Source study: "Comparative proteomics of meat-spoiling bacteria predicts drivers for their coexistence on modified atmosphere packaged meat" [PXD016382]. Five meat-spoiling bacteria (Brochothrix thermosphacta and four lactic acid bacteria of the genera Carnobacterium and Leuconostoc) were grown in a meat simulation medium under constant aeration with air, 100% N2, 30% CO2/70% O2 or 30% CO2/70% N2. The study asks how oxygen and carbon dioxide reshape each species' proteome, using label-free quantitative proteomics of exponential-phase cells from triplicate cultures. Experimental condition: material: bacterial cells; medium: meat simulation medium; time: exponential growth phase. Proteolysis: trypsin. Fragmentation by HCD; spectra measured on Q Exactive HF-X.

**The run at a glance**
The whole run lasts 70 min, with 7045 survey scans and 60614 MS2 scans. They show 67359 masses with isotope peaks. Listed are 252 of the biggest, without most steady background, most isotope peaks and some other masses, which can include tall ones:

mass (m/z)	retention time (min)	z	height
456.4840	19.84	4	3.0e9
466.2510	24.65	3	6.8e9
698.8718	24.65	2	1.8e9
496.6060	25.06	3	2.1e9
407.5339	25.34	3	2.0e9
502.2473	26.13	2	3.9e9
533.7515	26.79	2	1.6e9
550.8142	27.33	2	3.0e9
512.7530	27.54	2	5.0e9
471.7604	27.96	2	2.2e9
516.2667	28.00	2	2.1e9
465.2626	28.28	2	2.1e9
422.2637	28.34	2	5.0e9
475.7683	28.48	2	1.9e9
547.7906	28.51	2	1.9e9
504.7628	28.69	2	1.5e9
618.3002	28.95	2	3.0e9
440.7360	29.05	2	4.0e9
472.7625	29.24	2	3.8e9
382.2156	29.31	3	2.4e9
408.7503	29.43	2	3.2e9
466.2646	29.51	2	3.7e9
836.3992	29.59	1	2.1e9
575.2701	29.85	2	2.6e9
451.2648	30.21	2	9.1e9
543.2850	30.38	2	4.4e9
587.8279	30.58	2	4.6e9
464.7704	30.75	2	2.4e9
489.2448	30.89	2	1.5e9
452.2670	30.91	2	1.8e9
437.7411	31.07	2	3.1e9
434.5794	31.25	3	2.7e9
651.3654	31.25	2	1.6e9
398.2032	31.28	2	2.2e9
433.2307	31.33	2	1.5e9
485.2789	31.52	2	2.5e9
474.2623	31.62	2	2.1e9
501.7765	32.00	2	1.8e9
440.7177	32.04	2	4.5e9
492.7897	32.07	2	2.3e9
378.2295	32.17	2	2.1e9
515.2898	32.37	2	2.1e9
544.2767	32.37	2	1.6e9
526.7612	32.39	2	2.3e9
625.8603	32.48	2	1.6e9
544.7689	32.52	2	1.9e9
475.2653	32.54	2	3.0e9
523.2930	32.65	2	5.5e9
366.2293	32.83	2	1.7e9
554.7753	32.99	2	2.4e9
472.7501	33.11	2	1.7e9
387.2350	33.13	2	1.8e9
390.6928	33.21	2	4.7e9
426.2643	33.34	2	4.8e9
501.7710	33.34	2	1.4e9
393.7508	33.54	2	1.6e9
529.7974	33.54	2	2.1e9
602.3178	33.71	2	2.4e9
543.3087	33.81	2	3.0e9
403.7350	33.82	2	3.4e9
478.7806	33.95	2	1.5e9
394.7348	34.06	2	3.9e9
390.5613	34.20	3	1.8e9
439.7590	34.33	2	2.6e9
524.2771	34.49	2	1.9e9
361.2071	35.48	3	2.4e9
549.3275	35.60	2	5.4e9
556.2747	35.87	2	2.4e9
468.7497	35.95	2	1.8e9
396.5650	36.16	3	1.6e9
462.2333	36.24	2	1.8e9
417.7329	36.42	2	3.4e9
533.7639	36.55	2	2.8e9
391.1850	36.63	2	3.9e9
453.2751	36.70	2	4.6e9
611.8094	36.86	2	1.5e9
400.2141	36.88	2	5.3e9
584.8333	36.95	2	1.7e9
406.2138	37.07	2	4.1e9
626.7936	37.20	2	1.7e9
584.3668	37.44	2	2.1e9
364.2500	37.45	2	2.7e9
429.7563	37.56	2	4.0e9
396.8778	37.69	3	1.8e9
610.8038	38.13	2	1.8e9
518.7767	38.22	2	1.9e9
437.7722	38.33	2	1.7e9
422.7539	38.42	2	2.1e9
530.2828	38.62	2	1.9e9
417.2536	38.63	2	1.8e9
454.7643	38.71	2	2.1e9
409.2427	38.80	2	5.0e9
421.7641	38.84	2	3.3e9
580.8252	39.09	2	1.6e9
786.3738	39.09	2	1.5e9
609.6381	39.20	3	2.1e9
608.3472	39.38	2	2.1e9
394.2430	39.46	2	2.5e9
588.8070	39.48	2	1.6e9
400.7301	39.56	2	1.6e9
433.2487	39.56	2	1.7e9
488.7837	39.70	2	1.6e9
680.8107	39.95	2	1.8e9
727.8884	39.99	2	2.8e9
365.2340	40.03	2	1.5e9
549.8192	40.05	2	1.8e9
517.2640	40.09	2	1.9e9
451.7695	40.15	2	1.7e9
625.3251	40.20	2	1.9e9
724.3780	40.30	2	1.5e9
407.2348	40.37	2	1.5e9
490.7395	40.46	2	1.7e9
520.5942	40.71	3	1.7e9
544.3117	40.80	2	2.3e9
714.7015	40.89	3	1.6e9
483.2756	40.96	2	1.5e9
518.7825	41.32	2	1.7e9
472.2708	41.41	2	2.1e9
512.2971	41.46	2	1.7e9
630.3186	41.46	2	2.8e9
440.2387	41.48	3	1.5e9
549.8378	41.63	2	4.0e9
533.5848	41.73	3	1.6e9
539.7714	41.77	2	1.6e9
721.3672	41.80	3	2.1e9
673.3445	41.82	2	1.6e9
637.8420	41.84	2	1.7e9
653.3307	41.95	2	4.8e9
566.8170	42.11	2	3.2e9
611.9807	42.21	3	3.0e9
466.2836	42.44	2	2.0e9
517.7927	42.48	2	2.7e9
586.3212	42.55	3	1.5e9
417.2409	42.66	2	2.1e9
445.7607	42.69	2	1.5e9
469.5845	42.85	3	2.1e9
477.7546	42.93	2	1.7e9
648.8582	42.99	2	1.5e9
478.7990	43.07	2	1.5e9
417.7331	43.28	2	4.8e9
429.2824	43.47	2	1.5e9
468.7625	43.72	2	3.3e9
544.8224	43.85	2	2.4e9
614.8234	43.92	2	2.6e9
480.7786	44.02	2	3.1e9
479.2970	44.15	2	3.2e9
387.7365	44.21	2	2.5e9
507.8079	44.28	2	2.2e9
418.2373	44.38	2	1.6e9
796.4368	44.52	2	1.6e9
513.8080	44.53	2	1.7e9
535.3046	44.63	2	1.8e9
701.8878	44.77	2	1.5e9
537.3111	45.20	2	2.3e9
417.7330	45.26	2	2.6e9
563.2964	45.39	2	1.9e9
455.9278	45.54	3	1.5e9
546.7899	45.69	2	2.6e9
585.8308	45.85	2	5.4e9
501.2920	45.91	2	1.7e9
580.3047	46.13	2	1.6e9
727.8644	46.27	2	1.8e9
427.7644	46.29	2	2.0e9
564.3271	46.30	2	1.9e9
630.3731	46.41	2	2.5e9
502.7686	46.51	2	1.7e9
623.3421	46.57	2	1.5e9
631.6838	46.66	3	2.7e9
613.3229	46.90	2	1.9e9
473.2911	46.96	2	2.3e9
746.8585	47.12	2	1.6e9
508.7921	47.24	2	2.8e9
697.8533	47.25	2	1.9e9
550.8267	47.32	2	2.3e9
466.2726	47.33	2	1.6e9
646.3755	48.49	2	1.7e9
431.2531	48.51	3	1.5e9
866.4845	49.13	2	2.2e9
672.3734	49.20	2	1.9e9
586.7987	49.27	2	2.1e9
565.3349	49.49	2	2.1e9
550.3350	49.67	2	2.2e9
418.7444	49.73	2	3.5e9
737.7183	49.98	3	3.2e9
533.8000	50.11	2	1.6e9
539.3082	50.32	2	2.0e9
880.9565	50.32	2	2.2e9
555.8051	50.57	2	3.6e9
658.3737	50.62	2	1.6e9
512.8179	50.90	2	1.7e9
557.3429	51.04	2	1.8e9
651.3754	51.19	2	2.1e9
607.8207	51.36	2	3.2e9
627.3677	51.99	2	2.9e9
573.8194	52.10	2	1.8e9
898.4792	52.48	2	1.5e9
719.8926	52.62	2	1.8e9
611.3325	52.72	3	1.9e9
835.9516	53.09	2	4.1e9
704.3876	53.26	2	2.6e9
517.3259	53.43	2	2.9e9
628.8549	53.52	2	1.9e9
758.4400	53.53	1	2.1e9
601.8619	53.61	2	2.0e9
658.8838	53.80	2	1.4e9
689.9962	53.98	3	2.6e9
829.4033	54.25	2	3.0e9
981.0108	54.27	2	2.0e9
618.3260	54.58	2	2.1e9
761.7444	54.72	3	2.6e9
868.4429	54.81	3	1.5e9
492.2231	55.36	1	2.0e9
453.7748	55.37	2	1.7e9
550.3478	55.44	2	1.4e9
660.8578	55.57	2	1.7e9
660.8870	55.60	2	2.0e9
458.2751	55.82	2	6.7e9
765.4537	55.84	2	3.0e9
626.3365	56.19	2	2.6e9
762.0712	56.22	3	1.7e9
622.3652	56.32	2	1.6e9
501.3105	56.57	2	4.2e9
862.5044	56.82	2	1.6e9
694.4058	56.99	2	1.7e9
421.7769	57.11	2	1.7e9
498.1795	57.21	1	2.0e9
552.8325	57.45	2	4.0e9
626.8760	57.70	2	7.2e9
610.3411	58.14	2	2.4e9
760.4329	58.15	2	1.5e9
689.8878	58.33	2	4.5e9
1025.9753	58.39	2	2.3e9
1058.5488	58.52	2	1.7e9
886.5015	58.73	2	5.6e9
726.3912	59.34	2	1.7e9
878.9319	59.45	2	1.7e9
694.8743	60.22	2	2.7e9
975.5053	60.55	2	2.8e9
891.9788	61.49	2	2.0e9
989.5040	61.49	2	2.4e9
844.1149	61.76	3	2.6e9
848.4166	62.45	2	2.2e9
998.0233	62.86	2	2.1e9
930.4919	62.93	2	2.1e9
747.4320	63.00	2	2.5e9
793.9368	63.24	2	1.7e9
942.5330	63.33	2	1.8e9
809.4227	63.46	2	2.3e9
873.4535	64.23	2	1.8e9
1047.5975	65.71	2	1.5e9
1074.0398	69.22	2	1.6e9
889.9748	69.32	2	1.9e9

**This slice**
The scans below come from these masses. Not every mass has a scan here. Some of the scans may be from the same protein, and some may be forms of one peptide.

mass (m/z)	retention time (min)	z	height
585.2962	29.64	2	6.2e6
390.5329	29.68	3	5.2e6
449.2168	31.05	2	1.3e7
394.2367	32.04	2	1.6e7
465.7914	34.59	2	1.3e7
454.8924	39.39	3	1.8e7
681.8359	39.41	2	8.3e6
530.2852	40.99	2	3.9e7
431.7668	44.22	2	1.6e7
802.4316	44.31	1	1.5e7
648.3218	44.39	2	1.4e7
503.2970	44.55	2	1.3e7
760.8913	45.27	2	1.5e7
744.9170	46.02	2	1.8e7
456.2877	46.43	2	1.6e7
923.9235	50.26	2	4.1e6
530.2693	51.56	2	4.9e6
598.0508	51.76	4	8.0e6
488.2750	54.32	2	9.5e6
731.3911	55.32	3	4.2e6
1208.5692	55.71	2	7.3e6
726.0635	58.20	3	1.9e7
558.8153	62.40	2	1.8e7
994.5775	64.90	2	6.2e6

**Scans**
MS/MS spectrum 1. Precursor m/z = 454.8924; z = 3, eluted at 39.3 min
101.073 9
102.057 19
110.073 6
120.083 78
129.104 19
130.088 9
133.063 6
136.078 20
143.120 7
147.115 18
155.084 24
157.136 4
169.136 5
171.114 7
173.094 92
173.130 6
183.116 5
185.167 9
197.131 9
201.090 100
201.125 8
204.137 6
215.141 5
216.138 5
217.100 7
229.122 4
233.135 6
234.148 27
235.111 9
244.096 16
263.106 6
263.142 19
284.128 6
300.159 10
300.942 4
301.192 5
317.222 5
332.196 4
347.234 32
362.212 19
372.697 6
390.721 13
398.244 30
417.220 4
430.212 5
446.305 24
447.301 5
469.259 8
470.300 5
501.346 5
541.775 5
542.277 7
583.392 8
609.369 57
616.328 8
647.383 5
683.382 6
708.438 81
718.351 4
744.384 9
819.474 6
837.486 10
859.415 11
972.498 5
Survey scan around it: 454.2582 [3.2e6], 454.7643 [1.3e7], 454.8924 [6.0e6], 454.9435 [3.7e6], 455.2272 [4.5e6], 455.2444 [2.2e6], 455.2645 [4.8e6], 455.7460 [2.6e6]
Match: FDQLDGAFHNAK
Est. probability: 0.99
Peak assignments:
120.08  immonium F
129.10  y1-H2O
147.12  y1
244.10  int(DGA)
859.42  y8
101.07  immonium Q
130.09  y1-NH3
235.11  a2
744.38  y7
201.13  y2-NH3
616.33  y5
469.26  y4
542.28  y10-H2O^2+i
372.70  y7^2
263.11  b2
110.07  immonium H
541.78  y10-H2O^2
430.21  y8^2
972.50  y9
332.20  y3
Probably co-isolated: AEVYVLSK/2 at m/z 454.76, with b2 201.09, y2 234.15, b3 300.16, y3 347.23, y4 446.31, y5 609.37, y6 708.44, y7 837.49

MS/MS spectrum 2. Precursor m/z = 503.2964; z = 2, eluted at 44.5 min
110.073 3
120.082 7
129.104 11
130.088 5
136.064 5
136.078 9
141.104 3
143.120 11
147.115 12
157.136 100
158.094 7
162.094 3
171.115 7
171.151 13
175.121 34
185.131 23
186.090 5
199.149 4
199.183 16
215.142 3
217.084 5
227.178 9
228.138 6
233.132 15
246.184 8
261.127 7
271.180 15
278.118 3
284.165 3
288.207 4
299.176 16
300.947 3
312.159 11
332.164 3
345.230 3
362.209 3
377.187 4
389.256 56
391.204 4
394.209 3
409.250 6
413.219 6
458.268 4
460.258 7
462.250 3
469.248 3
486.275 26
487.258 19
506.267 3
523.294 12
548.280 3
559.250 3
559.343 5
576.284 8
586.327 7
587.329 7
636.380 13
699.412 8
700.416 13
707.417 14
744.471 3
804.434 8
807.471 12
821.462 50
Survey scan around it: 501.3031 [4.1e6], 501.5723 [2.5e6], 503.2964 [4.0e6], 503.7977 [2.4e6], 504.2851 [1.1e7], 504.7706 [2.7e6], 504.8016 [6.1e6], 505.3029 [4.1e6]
Match: AINALNYVK
Est. probability: 0.99
Peak assignments:
157.14  a2
821.46  y7
185.13  b2
299.18  b3
271.18  a3
707.42  y6
636.38  y5
147.12  y1
523.29  y4
129.10  y1-H2O
136.08  immonium Y
246.18  y2
804.43  y7-NH3
158.09  int(NA-CO)
409.25  y3
413.22  int(NALN)
228.14  int(IN)
130.09  y1-NH3
186.09  int(NA)
377.19  int(NYV)
391.20  int(LNY)
278.12  int(NY)
506.27  y4-NH3

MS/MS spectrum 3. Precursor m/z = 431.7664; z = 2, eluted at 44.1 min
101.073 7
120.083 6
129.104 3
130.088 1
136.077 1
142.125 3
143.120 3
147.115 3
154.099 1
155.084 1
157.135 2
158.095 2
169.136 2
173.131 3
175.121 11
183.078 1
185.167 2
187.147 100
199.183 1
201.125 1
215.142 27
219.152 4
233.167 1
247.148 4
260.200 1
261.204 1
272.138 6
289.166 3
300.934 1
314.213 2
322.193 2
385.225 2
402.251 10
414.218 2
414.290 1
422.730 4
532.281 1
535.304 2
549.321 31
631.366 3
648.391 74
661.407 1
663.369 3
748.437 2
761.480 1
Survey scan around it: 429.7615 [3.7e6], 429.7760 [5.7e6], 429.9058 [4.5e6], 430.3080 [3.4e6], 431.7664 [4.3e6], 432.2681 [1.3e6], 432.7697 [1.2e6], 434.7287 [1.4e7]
Match: TIVFINR
Est. probability: 0.99
Peak assignments:
187.15  a2
648.39  y5
549.32  y4
215.14  b2
175.12  y1
402.25  y3
120.08  immonium F
272.14  y2-NH3
247.15  int(VF)
219.15  int(VF-CO)
289.17  y2
631.37  y5-NH3
385.23  y3-NH3
314.21  b3
158.10  y1-NH3
761.48  y6

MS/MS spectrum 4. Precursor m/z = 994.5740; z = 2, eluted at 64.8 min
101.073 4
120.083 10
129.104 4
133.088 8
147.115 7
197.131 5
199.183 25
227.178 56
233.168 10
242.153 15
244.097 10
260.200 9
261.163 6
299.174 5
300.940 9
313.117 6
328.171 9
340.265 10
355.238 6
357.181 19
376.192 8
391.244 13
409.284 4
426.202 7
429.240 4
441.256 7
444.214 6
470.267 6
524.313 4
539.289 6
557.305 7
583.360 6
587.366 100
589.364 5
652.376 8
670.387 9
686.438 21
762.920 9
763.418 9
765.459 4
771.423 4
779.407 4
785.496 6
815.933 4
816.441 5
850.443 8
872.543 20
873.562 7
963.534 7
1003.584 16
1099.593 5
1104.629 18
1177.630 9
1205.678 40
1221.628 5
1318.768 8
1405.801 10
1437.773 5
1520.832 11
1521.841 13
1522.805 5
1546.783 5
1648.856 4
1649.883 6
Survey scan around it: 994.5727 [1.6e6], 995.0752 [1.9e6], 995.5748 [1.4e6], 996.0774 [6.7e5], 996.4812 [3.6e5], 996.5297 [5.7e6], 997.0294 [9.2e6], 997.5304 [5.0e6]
Match: LLIQDSITTMSVVPVMLK
Est. probability: 0.99
Peak assignments:
587.37  y5
227.18  b2
1205.68  y11
199.18  a2
686.44  y6
872.54  y8
357.18  int(IQD)
1104.63  y10
1003.58  y9
242.15  int(IQ)
391.24  y3
1521.84  y14+i
1520.83  y14
1405.80  y13
340.27  b3
244.10  int(QD)
260.20  y2
328.17  int(PVM)
670.39  b6
652.38  b6-H2O
1318.77  y12
147.12  y1
441.26  int(PVML)
583.36  b5
470.27  int(LIQD)
444.21  int(IQDS)
785.50  y7
355.24  int(LIQ)
816.44  y15-NH3^2
197.13  int(VP)
1099.59  b10-NH3
815.93  y15-H2O^2
101.07  immonium Q
765.46  b7-H2O
129.10  y1-H2O

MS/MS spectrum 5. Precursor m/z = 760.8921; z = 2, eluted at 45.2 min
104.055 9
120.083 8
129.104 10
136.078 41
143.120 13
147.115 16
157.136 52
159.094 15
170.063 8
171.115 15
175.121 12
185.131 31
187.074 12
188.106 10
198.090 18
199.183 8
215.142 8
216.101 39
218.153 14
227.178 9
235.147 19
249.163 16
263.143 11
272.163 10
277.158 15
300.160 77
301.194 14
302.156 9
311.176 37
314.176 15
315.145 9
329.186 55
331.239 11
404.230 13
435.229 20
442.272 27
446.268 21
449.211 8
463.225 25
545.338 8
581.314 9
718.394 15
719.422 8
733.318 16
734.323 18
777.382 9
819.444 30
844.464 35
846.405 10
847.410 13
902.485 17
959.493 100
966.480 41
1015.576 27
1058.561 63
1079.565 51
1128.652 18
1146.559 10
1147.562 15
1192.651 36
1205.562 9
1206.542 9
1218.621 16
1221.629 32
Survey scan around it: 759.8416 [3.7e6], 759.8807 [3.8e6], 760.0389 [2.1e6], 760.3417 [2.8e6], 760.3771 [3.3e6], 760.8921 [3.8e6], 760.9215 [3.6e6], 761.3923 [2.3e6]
Match: ADIYVDGNQVDLAK
Est. probability: 0.99
Peak assignments:
959.49  y9
300.16  b3
1058.56  y10
136.08  immonium Y
844.46  y8
1221.63  y11
463.23  b4
446.27  y4
435.23  a4
147.12  y1
218.15  y2
187.07  b2
331.24  y3
272.16  a3
129.10  y1-H2O
545.34  y5
Probably co-isolated: NTIIIM[+15.9949]TSNLGATR/2 at m/z 760.92, with y1 175.12, b2 216.10, b3 329.19, y4 404.23, b4 442.27, y7 718.39, y8 819.44, y9 966.48, y10 1079.57, y11 1192.65

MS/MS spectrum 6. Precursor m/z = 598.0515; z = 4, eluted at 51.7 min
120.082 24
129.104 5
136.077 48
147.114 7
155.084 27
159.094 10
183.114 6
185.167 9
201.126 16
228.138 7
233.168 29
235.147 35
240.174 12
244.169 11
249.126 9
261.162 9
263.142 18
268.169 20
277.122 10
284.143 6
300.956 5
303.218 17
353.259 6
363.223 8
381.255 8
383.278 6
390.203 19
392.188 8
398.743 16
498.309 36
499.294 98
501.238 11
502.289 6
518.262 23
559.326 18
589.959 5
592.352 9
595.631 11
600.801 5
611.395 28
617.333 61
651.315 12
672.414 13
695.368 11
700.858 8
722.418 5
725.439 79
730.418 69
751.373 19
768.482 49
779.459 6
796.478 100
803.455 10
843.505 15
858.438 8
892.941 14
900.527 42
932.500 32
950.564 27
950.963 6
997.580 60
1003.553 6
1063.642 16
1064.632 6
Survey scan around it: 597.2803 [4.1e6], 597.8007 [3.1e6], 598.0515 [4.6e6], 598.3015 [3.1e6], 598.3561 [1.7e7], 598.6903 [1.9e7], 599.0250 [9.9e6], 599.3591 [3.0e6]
Match: IFEVDPWTVTSHDLNSEDKR isolated at M+1
Est. probability: 0.65
Peak assignments:
233.17  a2
120.08  immonium F
751.37  y13^2
390.20  b3
303.22  y2
892.94  y15^2
651.32  y11^2
595.63  y15^3
159.09  immonium W
261.16  b2

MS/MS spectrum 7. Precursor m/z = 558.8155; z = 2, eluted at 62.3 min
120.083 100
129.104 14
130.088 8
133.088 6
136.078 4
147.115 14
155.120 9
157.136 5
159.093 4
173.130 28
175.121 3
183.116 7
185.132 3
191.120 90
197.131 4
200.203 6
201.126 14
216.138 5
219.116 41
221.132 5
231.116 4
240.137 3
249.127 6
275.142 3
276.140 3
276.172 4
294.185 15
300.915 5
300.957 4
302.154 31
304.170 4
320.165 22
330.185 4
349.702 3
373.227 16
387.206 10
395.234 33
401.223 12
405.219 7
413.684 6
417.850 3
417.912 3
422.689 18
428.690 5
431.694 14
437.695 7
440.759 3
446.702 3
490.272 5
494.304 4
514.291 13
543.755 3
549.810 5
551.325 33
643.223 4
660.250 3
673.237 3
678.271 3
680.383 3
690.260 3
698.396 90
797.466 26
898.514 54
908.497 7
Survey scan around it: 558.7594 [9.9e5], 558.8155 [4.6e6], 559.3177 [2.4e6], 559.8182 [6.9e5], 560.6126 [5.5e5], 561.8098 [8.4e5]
Match: AFTVFGVTFK
Est. probability: 0.99
Peak assignments:
120.08  immonium F
191.12  a2
698.40  y6
898.51  y8
219.12  b2
395.23  y3
551.33  y5
302.15  b3-H2O
173.13  int(TV-CO)
797.47  y7
320.17  b3
294.19  y2
129.10  y1-H2O
147.12  y1
201.13  int(TV)
514.29  y9-H2O^2
401.22  b4-H2O
130.09  y1-NH3
183.12  int(TV-H2O)
405.22  int(TVFG)
249.13  int(FT)
549.81  precursor-H2O^2
221.13  int(FT-CO)
231.12  int(FT-H2O)
494.30  y4
304.17  int(VFG)
276.17  y2-H2O
680.38  y6-H2O
440.76  y8-H2O^2
349.70  y6^2

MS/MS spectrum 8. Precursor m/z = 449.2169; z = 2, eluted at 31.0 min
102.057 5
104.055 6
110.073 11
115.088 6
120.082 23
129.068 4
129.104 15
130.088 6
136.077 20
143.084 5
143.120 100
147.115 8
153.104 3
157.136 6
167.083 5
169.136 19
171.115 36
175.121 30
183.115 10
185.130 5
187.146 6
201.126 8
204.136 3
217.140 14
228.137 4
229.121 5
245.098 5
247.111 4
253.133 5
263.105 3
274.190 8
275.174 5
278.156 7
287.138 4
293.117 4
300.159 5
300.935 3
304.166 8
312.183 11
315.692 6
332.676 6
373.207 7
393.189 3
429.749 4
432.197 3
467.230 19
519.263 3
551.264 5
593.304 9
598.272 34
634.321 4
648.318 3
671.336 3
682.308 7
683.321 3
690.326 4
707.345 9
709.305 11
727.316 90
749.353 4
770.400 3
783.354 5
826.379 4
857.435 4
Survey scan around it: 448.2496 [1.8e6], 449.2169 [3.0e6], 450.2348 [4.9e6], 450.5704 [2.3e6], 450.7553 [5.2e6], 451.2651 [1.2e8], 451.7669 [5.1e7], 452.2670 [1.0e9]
Match: AVEMYER
Est. probability: 0.99
Peak assignments:
143.12  a2
727.32  y5
171.12  b2
598.27  y4
175.12  y1
136.08  immonium Y
467.23  y3
709.31  y5-H2O
304.17  y2
201.13  int(VE-CO)
104.06  immonium M
229.12  int(VE)
102.06  immonium E
300.16  b3
287.14  y2-NH3
826.38  y6
293.12  int(YE)
153.10  b2-H2O

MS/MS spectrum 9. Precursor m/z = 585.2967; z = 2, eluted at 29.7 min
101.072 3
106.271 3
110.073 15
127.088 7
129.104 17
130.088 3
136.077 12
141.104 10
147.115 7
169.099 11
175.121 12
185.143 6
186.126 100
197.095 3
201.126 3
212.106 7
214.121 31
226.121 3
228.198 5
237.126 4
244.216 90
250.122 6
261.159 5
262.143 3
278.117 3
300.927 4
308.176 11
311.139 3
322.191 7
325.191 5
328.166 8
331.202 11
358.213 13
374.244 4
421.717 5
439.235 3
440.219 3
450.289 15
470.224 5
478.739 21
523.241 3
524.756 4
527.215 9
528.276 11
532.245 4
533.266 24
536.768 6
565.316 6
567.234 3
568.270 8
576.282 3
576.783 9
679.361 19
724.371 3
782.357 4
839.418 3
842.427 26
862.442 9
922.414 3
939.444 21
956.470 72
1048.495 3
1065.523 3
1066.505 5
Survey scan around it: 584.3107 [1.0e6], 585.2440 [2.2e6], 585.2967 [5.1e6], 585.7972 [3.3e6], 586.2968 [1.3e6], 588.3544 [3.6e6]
Match: NVNYNDKFR
Est. probability: 0.99
Peak assignments:
186.13  a2
956.47  y7
214.12  b2
842.43  y6
939.44  y7-NH3
478.74  y7^2
679.36  y5
450.29  y3
175.12  y1
136.08  immonium Y
528.28  y8^2
576.78  precursor-NH3^2
328.17  b3
322.19  y2
250.12  int(NY-CO)
565.32  y4
421.72  y6^2
470.22  y7-NH3^2
278.12  int(NY)
197.10  b2-NH3
311.14  b3-NH3

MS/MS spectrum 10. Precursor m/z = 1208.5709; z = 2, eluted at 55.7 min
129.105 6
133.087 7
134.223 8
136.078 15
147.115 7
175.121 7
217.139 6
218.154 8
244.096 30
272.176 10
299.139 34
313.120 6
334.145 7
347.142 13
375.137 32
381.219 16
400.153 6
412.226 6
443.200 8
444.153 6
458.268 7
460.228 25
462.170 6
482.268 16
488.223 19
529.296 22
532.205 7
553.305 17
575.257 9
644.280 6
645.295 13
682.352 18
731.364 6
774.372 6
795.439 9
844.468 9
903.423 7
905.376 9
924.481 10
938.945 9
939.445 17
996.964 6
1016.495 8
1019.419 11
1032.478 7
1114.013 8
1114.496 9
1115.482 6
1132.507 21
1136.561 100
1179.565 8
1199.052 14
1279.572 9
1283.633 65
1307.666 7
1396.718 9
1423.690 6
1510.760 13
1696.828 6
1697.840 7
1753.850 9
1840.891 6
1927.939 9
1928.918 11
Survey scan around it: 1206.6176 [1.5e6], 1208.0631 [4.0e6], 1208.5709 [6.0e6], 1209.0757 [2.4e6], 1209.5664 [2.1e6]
Match: AGDMISSGGENIFPDEIEATYAK isolated at M+1
Est. probability: 0.99
Peak assignments:
1136.56  y10
1283.63  y11
375.14  b4
244.10  b3
460.23  a5
1132.51  b12
488.22  b5
682.35  y6
553.31  y5
381.22  y3
482.27  y4
136.08  immonium Y
1199.05  precursor-H2O^2
347.14  a4
1510.76  y13
1019.42  b11
924.48  y8
1396.72  y12
1927.94  y18
1753.85  y16
1114.50  b12-H2O
575.26  b6
795.44  y7
905.38  b10
1279.57  b13
218.15  y2
147.12  y1
1697.84  y15+i
129.11  y1-H2O
644.28  b7-H2O
1115.48  b12-NH3
1840.89  y17
1696.83  y15

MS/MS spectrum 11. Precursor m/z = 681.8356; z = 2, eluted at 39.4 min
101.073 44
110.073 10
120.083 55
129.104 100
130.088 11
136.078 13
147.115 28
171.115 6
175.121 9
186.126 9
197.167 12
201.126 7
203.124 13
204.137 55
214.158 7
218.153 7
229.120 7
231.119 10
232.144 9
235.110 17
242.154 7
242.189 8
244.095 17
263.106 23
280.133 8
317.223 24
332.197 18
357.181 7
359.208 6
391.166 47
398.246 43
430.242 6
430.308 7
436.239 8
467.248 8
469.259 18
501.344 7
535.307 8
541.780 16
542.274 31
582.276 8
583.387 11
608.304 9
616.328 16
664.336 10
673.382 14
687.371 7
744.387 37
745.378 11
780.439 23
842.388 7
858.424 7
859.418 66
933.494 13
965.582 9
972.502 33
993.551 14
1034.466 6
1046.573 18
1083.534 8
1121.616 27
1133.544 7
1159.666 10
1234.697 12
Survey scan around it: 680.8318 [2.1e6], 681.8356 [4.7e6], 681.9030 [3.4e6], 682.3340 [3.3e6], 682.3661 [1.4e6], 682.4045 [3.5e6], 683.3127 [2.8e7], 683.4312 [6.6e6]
The same neutral mass as scan 1, at another charge and at about the same time. Shared peaks include scan 1's b2, y1, y3, y4, y5, y7, y8 and y9.
Match: FDQLDGAFHNAK
Est. probability: 0.99
Peak assignments:
129.10  y1-H2O
859.42  y8
120.08  immonium F
391.17  b3
101.07  immonium Q
744.39  y7
972.50  y9
542.27  y10-NH3^2
147.12  y1
263.11  b2
469.26  y4
332.20  y3
235.11  a2
244.10  int(DQ)
616.33  y5
541.78  y10-H2O^2
130.09  y1-NH3
110.07  immonium H
608.30  y11^2
1083.53  y10-NH3
218.15  y2
242.15  int(QL)
214.16  int(QL-CO)
357.18  int(DQL)
229.12  int(LD)
201.13  y2-NH3
687.37  y6
842.39  y8-NH3
Probably co-isolated: KIQSNYQALIGK/2 at m/z 681.90, with y2 204.14, b2 242.19, y3 317.22, y4 430.31, y5 501.34, b8 933.49, y9 993.55, b9 1046.57, y10 1121.62, b10 1159.67, y11 1234.70

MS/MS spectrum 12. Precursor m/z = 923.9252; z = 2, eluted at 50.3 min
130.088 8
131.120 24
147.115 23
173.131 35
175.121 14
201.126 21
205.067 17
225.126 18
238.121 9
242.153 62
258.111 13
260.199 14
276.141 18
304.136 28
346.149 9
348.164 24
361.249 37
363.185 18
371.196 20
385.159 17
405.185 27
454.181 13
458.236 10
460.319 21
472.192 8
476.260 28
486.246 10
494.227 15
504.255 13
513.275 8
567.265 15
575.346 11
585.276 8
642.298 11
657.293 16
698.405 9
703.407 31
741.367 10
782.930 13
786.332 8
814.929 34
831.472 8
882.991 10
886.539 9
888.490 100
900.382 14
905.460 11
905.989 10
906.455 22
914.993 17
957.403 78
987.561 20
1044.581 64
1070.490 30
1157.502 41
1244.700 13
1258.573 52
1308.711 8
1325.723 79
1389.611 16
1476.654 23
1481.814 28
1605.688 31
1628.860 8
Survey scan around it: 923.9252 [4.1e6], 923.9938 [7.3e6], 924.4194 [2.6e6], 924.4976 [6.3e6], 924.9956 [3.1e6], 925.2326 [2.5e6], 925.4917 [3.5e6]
Match: LQESMTSLGNEYMGMR
Est. probability: 0.99
Peak assignments:
957.40  y8
242.15  b2
1258.57  y11
1605.69  y14
1070.49  y9
1476.65  y13
371.20  b3
363.19  y3
225.13  b2-NH3
657.29  y5
1389.61  y12
494.23  y4
175.12  y1
900.38  y7
786.33  y6

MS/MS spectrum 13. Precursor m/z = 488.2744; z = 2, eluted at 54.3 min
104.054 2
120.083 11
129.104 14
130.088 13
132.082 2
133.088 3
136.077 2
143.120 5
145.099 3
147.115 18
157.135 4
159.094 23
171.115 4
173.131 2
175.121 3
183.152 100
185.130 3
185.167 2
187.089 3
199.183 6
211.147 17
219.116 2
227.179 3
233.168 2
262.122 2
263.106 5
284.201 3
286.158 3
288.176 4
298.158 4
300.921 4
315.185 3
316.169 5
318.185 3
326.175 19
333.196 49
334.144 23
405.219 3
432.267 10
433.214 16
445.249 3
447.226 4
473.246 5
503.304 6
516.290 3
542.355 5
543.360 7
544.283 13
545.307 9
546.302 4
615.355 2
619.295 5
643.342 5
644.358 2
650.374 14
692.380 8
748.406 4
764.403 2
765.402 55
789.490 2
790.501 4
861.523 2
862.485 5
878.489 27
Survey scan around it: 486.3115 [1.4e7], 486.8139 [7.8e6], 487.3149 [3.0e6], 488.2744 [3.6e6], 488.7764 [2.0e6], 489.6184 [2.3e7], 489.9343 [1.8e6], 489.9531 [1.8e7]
Match: none found

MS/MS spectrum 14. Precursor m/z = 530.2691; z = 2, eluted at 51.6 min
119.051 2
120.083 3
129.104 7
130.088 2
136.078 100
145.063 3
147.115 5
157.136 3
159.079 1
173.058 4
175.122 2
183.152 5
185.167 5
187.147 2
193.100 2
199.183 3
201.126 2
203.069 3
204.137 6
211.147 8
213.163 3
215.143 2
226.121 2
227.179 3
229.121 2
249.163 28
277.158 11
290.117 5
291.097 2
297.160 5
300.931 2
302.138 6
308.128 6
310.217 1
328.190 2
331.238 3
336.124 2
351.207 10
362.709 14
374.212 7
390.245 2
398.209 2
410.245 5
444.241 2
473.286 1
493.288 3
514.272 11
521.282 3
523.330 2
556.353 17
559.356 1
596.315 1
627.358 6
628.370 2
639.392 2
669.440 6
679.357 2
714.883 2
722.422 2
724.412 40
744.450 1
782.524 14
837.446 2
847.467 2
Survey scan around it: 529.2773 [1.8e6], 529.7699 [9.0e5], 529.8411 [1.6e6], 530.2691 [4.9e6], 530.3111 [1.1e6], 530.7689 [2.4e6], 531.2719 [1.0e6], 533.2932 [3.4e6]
Match: N[+0.9840]GYPLYFGK
Est. probability: 0.98
Peak assignments:
136.08  immonium Y
724.41  y6
249.16  int(LY-CO)
362.71  y6^2
277.16  int(LY)
514.27  y4
351.21  y3
211.15  int(PL)
374.21  int(YPL)
129.10  y1-H2O
627.36  y5
204.14  y2
308.13  a3
147.12  y1
183.15  int(PL-CO)
173.06  b2
120.08  immonium F
521.28  int(PLYF)
145.06  a2
130.09  y1-NH3
444.24  y7^2
336.12  b3

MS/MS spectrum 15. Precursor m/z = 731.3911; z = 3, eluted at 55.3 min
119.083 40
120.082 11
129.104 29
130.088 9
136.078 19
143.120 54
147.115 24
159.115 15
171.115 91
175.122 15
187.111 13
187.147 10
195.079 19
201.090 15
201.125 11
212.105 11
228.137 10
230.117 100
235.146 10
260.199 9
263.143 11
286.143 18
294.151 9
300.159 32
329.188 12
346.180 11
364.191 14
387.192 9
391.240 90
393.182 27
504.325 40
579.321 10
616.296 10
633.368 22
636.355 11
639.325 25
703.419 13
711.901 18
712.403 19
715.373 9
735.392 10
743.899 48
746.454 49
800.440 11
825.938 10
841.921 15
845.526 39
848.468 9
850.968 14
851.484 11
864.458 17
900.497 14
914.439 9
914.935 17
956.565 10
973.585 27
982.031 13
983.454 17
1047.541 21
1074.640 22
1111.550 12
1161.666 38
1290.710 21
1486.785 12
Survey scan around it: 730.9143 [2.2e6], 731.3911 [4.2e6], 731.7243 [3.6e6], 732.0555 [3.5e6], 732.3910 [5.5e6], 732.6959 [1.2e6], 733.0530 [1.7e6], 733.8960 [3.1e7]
Match: TQYVTLPTQISHALPTFM[+15.9949]K
Est. probability: 0.90
Peak assignments:
230.12  b2
743.90  y13^2
129.10  y1-H2O
393.18  b3
639.33  y5
147.12  y1
1047.54  y9
712.40  y13-CH4SO^2+i
136.08  immonium Y
711.90  y13-CH4SO^2
850.97  y15^2
364.19  int(YVT)
900.50  y16^2
982.03  y17^2
1486.79  y13
329.19  int(QIS)
212.11  b2-H2O
800.44  y14^2
120.08  immonium F
346.18  int(PTF)
735.39  y6-NH3
294.15  y2
130.09  y1-NH3
Probably co-isolated: VAESTQVLELPFK/2 at m/z 730.92, with b2 171.12, b3 300.16, b4 387.19, y3 391.24, y4 504.33, y5 633.37, b7 715.37, y6 746.45, y7 845.53, y8 973.59, y10 1161.67, y11 1290.71

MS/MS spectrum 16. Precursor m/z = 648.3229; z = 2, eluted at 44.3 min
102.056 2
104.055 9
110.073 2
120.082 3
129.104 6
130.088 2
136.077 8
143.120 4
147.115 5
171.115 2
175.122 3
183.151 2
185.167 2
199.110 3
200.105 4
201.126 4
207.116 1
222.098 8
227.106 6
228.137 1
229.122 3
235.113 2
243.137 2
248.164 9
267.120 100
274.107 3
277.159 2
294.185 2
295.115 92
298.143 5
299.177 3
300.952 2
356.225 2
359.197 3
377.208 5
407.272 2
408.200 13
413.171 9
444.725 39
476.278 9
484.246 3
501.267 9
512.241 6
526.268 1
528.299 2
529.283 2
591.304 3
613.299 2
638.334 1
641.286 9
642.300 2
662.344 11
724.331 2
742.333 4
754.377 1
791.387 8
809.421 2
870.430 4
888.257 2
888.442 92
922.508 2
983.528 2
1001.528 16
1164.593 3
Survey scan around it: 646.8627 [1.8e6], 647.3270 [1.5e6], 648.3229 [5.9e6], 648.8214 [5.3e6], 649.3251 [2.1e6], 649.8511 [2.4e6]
Match: MYLPEADVETK
Est. probability: 0.99
Peak assignments:
267.12  a2
295.12  b2
888.44  y8
444.73  y8^2
1001.53  y9
408.20  b3
662.34  y6
248.16  y2
641.29  int(PEADVE)
476.28  y4
501.27  y9^2
104.06  immonium M
413.17  int(PEAD)
791.39  y7
136.08  immonium Y
129.10  y1-H2O
512.24  int(PEADV)
227.11  int(PE)
147.12  y1
298.14  int(PEA)
377.21  y3
870.43  y8-H2O
201.13  int(VE-CO)
591.30  y5
199.11  int(PE-CO)
359.20  y3-H2O
1164.59  y10
229.12  int(VE)
130.09  y1-NH3
277.16  int(YL)
102.06  immonium E

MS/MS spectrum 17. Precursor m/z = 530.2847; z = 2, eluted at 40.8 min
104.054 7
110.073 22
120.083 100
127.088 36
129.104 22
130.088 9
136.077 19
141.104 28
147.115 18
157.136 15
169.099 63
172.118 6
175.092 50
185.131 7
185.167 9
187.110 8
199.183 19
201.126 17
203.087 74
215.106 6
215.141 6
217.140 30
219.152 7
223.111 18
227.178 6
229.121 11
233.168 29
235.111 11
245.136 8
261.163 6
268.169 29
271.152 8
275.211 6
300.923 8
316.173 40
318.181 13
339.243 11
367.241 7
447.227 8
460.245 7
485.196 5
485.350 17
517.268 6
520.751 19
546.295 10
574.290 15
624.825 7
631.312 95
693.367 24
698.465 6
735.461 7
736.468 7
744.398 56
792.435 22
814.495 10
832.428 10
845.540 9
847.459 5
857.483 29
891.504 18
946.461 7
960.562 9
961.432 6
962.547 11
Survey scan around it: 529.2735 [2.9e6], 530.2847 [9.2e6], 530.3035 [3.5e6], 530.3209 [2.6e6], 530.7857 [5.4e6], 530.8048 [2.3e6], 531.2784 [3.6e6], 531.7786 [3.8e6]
Match: AMLLGGGPTDK
Est. probability: 0.99
Peak assignments:
631.31  y7
203.09  b2
744.40  y8
175.09  a2
316.17  b3
857.48  y9
129.10  y1-H2O
147.12  y1
574.29  y6
130.09  y1-NH3
104.05  immonium M
460.25  y4
517.27  y5

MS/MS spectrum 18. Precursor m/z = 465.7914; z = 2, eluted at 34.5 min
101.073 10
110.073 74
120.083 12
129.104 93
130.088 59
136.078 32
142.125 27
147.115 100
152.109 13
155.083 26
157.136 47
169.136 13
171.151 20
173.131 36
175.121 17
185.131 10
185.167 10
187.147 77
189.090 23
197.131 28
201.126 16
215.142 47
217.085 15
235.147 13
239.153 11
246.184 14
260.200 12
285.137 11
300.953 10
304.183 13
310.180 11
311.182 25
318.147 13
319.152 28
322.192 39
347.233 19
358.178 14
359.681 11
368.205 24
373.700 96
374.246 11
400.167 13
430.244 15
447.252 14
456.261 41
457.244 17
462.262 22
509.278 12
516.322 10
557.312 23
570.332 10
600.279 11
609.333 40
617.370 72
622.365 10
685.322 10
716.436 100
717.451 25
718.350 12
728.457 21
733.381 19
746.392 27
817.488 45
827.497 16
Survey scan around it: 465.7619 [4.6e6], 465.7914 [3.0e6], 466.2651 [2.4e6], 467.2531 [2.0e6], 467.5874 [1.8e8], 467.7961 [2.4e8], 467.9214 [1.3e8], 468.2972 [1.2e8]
Match: LTVTQQIK
Est. probability: 0.99
Peak assignments:
147.12  y1
716.44  y6
129.10  y1-H2O
187.15  a2
617.37  y5
130.09  y1-NH3
215.14  b2
817.49  y7
197.13  b2-H2O
457.24  int(VTQQ)
358.18  int(TQQ)
260.20  y2
516.32  y4
101.07  immonium Q

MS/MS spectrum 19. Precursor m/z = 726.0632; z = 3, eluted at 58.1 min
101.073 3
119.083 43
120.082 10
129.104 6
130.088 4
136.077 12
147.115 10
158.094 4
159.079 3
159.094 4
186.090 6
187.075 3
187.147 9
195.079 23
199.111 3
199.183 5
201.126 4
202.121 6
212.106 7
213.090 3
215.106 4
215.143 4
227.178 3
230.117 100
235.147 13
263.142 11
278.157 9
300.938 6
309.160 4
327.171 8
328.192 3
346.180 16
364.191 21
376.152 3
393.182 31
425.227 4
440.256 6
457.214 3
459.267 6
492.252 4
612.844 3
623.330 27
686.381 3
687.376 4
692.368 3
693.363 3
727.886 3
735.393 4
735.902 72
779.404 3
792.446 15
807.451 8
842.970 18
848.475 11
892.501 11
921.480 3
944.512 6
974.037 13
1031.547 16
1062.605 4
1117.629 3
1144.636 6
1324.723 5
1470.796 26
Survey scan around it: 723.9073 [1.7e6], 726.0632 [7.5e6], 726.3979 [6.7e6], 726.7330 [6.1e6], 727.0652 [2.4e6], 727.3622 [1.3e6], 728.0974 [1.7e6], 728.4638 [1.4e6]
Compared with scan 15, the neutral mass is about 15.98 Da lighter. Recurring here: that scan's b2, b3 and y1. Moved by the same mass, divided by the ion's charge: that scan's y5 to 623.33, y9 to 1031.55, y13 to 1470.80, y13^2 to 735.90, y14^2 to 792.45.
Match: TQYVTLPTQISHALPTFMK
Est. probability: 0.99
Peak assignments:
230.12  b2
735.90  y13^2
393.18  b3
623.33  y5
1470.80  y13
364.19  int(YVT)
842.97  y15^2
346.18  int(PTF)
1031.55  y9
792.45  y14^2
974.04  y17^2
235.15  int(YV-CO)
136.08  immonium Y
892.50  y16^2
263.14  int(YV)
120.08  immonium F
147.12  y1
187.15  int(TL-CO)
278.16  y2
327.17  int(PTQ)
807.45  y7
212.11  b2-H2O
459.27  int(LPTF)
1144.64  y10
944.51  y8
440.26  int(LPTQ)
129.10  y1-H2O
202.12  a2
201.13  int(VT)
215.14  int(TL)
687.38  y12^2
309.16  int(PTQ-H2O)
425.23  y3
130.09  y1-NH3
492.25  b4
213.09  b2-NH3
101.07  immonium Q
376.15  b3-NH3
199.11  int(PT)

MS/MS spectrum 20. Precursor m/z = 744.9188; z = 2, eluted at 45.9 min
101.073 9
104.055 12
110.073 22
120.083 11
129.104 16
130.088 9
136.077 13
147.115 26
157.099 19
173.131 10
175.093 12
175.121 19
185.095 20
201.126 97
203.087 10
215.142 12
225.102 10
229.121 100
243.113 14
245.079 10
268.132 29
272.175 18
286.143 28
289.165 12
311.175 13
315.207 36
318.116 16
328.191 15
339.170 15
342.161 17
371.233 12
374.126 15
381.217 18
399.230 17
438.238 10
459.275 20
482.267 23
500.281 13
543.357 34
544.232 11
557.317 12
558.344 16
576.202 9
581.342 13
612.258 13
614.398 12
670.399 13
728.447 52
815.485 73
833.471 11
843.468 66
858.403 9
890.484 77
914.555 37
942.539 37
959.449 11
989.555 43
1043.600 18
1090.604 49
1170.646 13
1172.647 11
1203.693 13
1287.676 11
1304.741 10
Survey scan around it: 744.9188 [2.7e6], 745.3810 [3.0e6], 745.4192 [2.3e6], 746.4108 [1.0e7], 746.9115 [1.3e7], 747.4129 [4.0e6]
Match: SPTLTVGYLNQPAK
Est. probability: 0.99
Peak assignments:
201.13  y2-NH3
890.48  y8
1090.60  y10
989.56  y9
315.21  y3
268.13  b3-H2O
286.14  b3
147.12  y1
482.27  b5-H2O
185.10  b2
157.10  a2
381.22  b4-H2O
399.23  b4
129.10  y1-H2O
1203.69  y11
136.08  immonium Y
500.28  b5
581.34  b6-H2O
670.40  y6
371.23  a4
557.32  y5
833.47  y7
1304.74  y12
101.07  immonium Q
130.09  y1-NH3
Probably co-isolated: MADEEVSGLVAVNR/2 at m/z 745.38, with y1 175.12, b2 203.09, y2 289.17, b3 318.12, y4 459.28, y5 558.34, b5 576.20, y7 728.45, y8 815.49, y9 914.56, y10 1043.60, y11 1172.65, y12 1287.68

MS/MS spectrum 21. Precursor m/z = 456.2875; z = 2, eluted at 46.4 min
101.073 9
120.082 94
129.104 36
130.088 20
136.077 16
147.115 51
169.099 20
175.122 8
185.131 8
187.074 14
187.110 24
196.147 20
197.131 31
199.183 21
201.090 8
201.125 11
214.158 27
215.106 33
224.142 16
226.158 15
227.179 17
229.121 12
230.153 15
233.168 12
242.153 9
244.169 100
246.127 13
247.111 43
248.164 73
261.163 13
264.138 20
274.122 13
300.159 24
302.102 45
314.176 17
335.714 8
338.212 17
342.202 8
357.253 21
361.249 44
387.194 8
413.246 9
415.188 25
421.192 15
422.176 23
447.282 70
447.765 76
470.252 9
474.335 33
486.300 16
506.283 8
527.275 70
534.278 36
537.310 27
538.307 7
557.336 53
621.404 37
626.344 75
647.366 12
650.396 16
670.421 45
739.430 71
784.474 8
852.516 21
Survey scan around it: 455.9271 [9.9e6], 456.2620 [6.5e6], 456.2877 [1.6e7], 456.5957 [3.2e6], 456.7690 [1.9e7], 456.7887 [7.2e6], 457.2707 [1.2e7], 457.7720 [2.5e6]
Match: QLLAELPK
Est. probability: 0.99
Peak assignments:
244.17  y2
447.28  precursor-H2O^2
557.34  y5
147.12  y1
670.42  y6
129.10  y1-H2O
214.16  a2
537.31  b5-H2O
357.25  y3
130.09  y1-NH3
338.21  b3-NH3
314.18  int(LAE)
650.40  b6-H2O
224.14  b2-H2O
486.30  y4
226.16  y2-H2O
101.07  a1
242.15  b2
335.71  y6^2
Probably co-isolated: VDADLIIVGAHSR/3 at m/z 455.93, with y1 175.12, b2 215.11, y4 470.25, y5 527.28, y6 626.34, y7 739.43, y8 852.52

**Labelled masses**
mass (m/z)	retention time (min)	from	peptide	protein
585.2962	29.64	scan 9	NVNYNDKFR	menE
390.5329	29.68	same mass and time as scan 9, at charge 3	NVNYNDKFR	menE
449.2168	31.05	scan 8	AVEMYER	Glycoside hydrolase family 65 protein (A0A9Q3SYR9)
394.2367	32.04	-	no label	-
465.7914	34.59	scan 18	LTVTQQIK	menE
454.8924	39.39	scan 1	FDQLDGAFHNAK	Glycoside hydrolase family 65 protein (A0A9Q3SYR9)
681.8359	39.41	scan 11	FDQLDGAFHNAK	Glycoside hydrolase family 65 protein (A0A9Q3SYR9)
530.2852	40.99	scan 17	AMLLGGGPTDK	menE
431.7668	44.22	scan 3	TIVFINR	menE
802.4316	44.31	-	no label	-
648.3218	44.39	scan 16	MYLPEADVETK	Glycoside hydrolase family 65 protein (A0A9Q3SYR9)
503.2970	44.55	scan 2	AINALNYVK	Glycoside hydrolase family 65 protein (A0A9Q3SYR9)
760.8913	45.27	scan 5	ADIYVDGNQVDLAK	Glycoside hydrolase family 65 protein (A0A9Q3SYR9)
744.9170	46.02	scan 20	SPTLTVGYLNQPAK	menE
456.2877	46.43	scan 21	QLLAELPK	menE
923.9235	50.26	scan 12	LQESMTSLGNEYMGMR	Glycoside hydrolase family 65 protein (A0A9Q3SYR9)
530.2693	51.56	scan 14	N[+0.9840]GYPLYFGK	Glycoside hydrolase family 65 protein (A0A9Q3SYR9)
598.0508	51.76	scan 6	IFEVDPWTVTSHDLNSEDKR isolated at M+1 (uncertain)	Glycoside hydrolase family 65 protein (A0A9Q3SYR9), if the peptide is right
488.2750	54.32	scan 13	no label	-
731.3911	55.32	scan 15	TQYVTLPTQISHALPTFM[+15.9949]K	nnrD
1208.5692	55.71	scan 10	AGDMISSGGENIFPDEIEATYAK isolated at M+1	menE
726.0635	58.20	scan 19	TQYVTLPTQISHALPTFMK	nnrD
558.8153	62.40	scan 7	AFTVFGVTFK	Glycoside hydrolase family 65 protein (A0A9Q3SYR9)
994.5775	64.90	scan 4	LLIQDSITTMSVVPVMLK	menE

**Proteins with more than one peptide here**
- Scans 1, 2, 5, 7, 8, 11, 12, 14 and 16: 8 peptides of Glycoside hydrolase family 65 protein (KIJ12_07930, A0A9Q3SYR9). These scans cover residues 24-39, 72-103, 123-132, 379-390, 535-545 and 647-653 of its 756 residues. Scan 6 may belong here too.
- Scans 3, 4, 9, 10, 17, 18, 20 and 21: 8 peptides of 2-succinylbenzoate--CoA ligase (menE, A0ABM9V513). These scans cover residues 74-80, 109-116, 218-263, 332-345 and 375-397 of its 479 residues.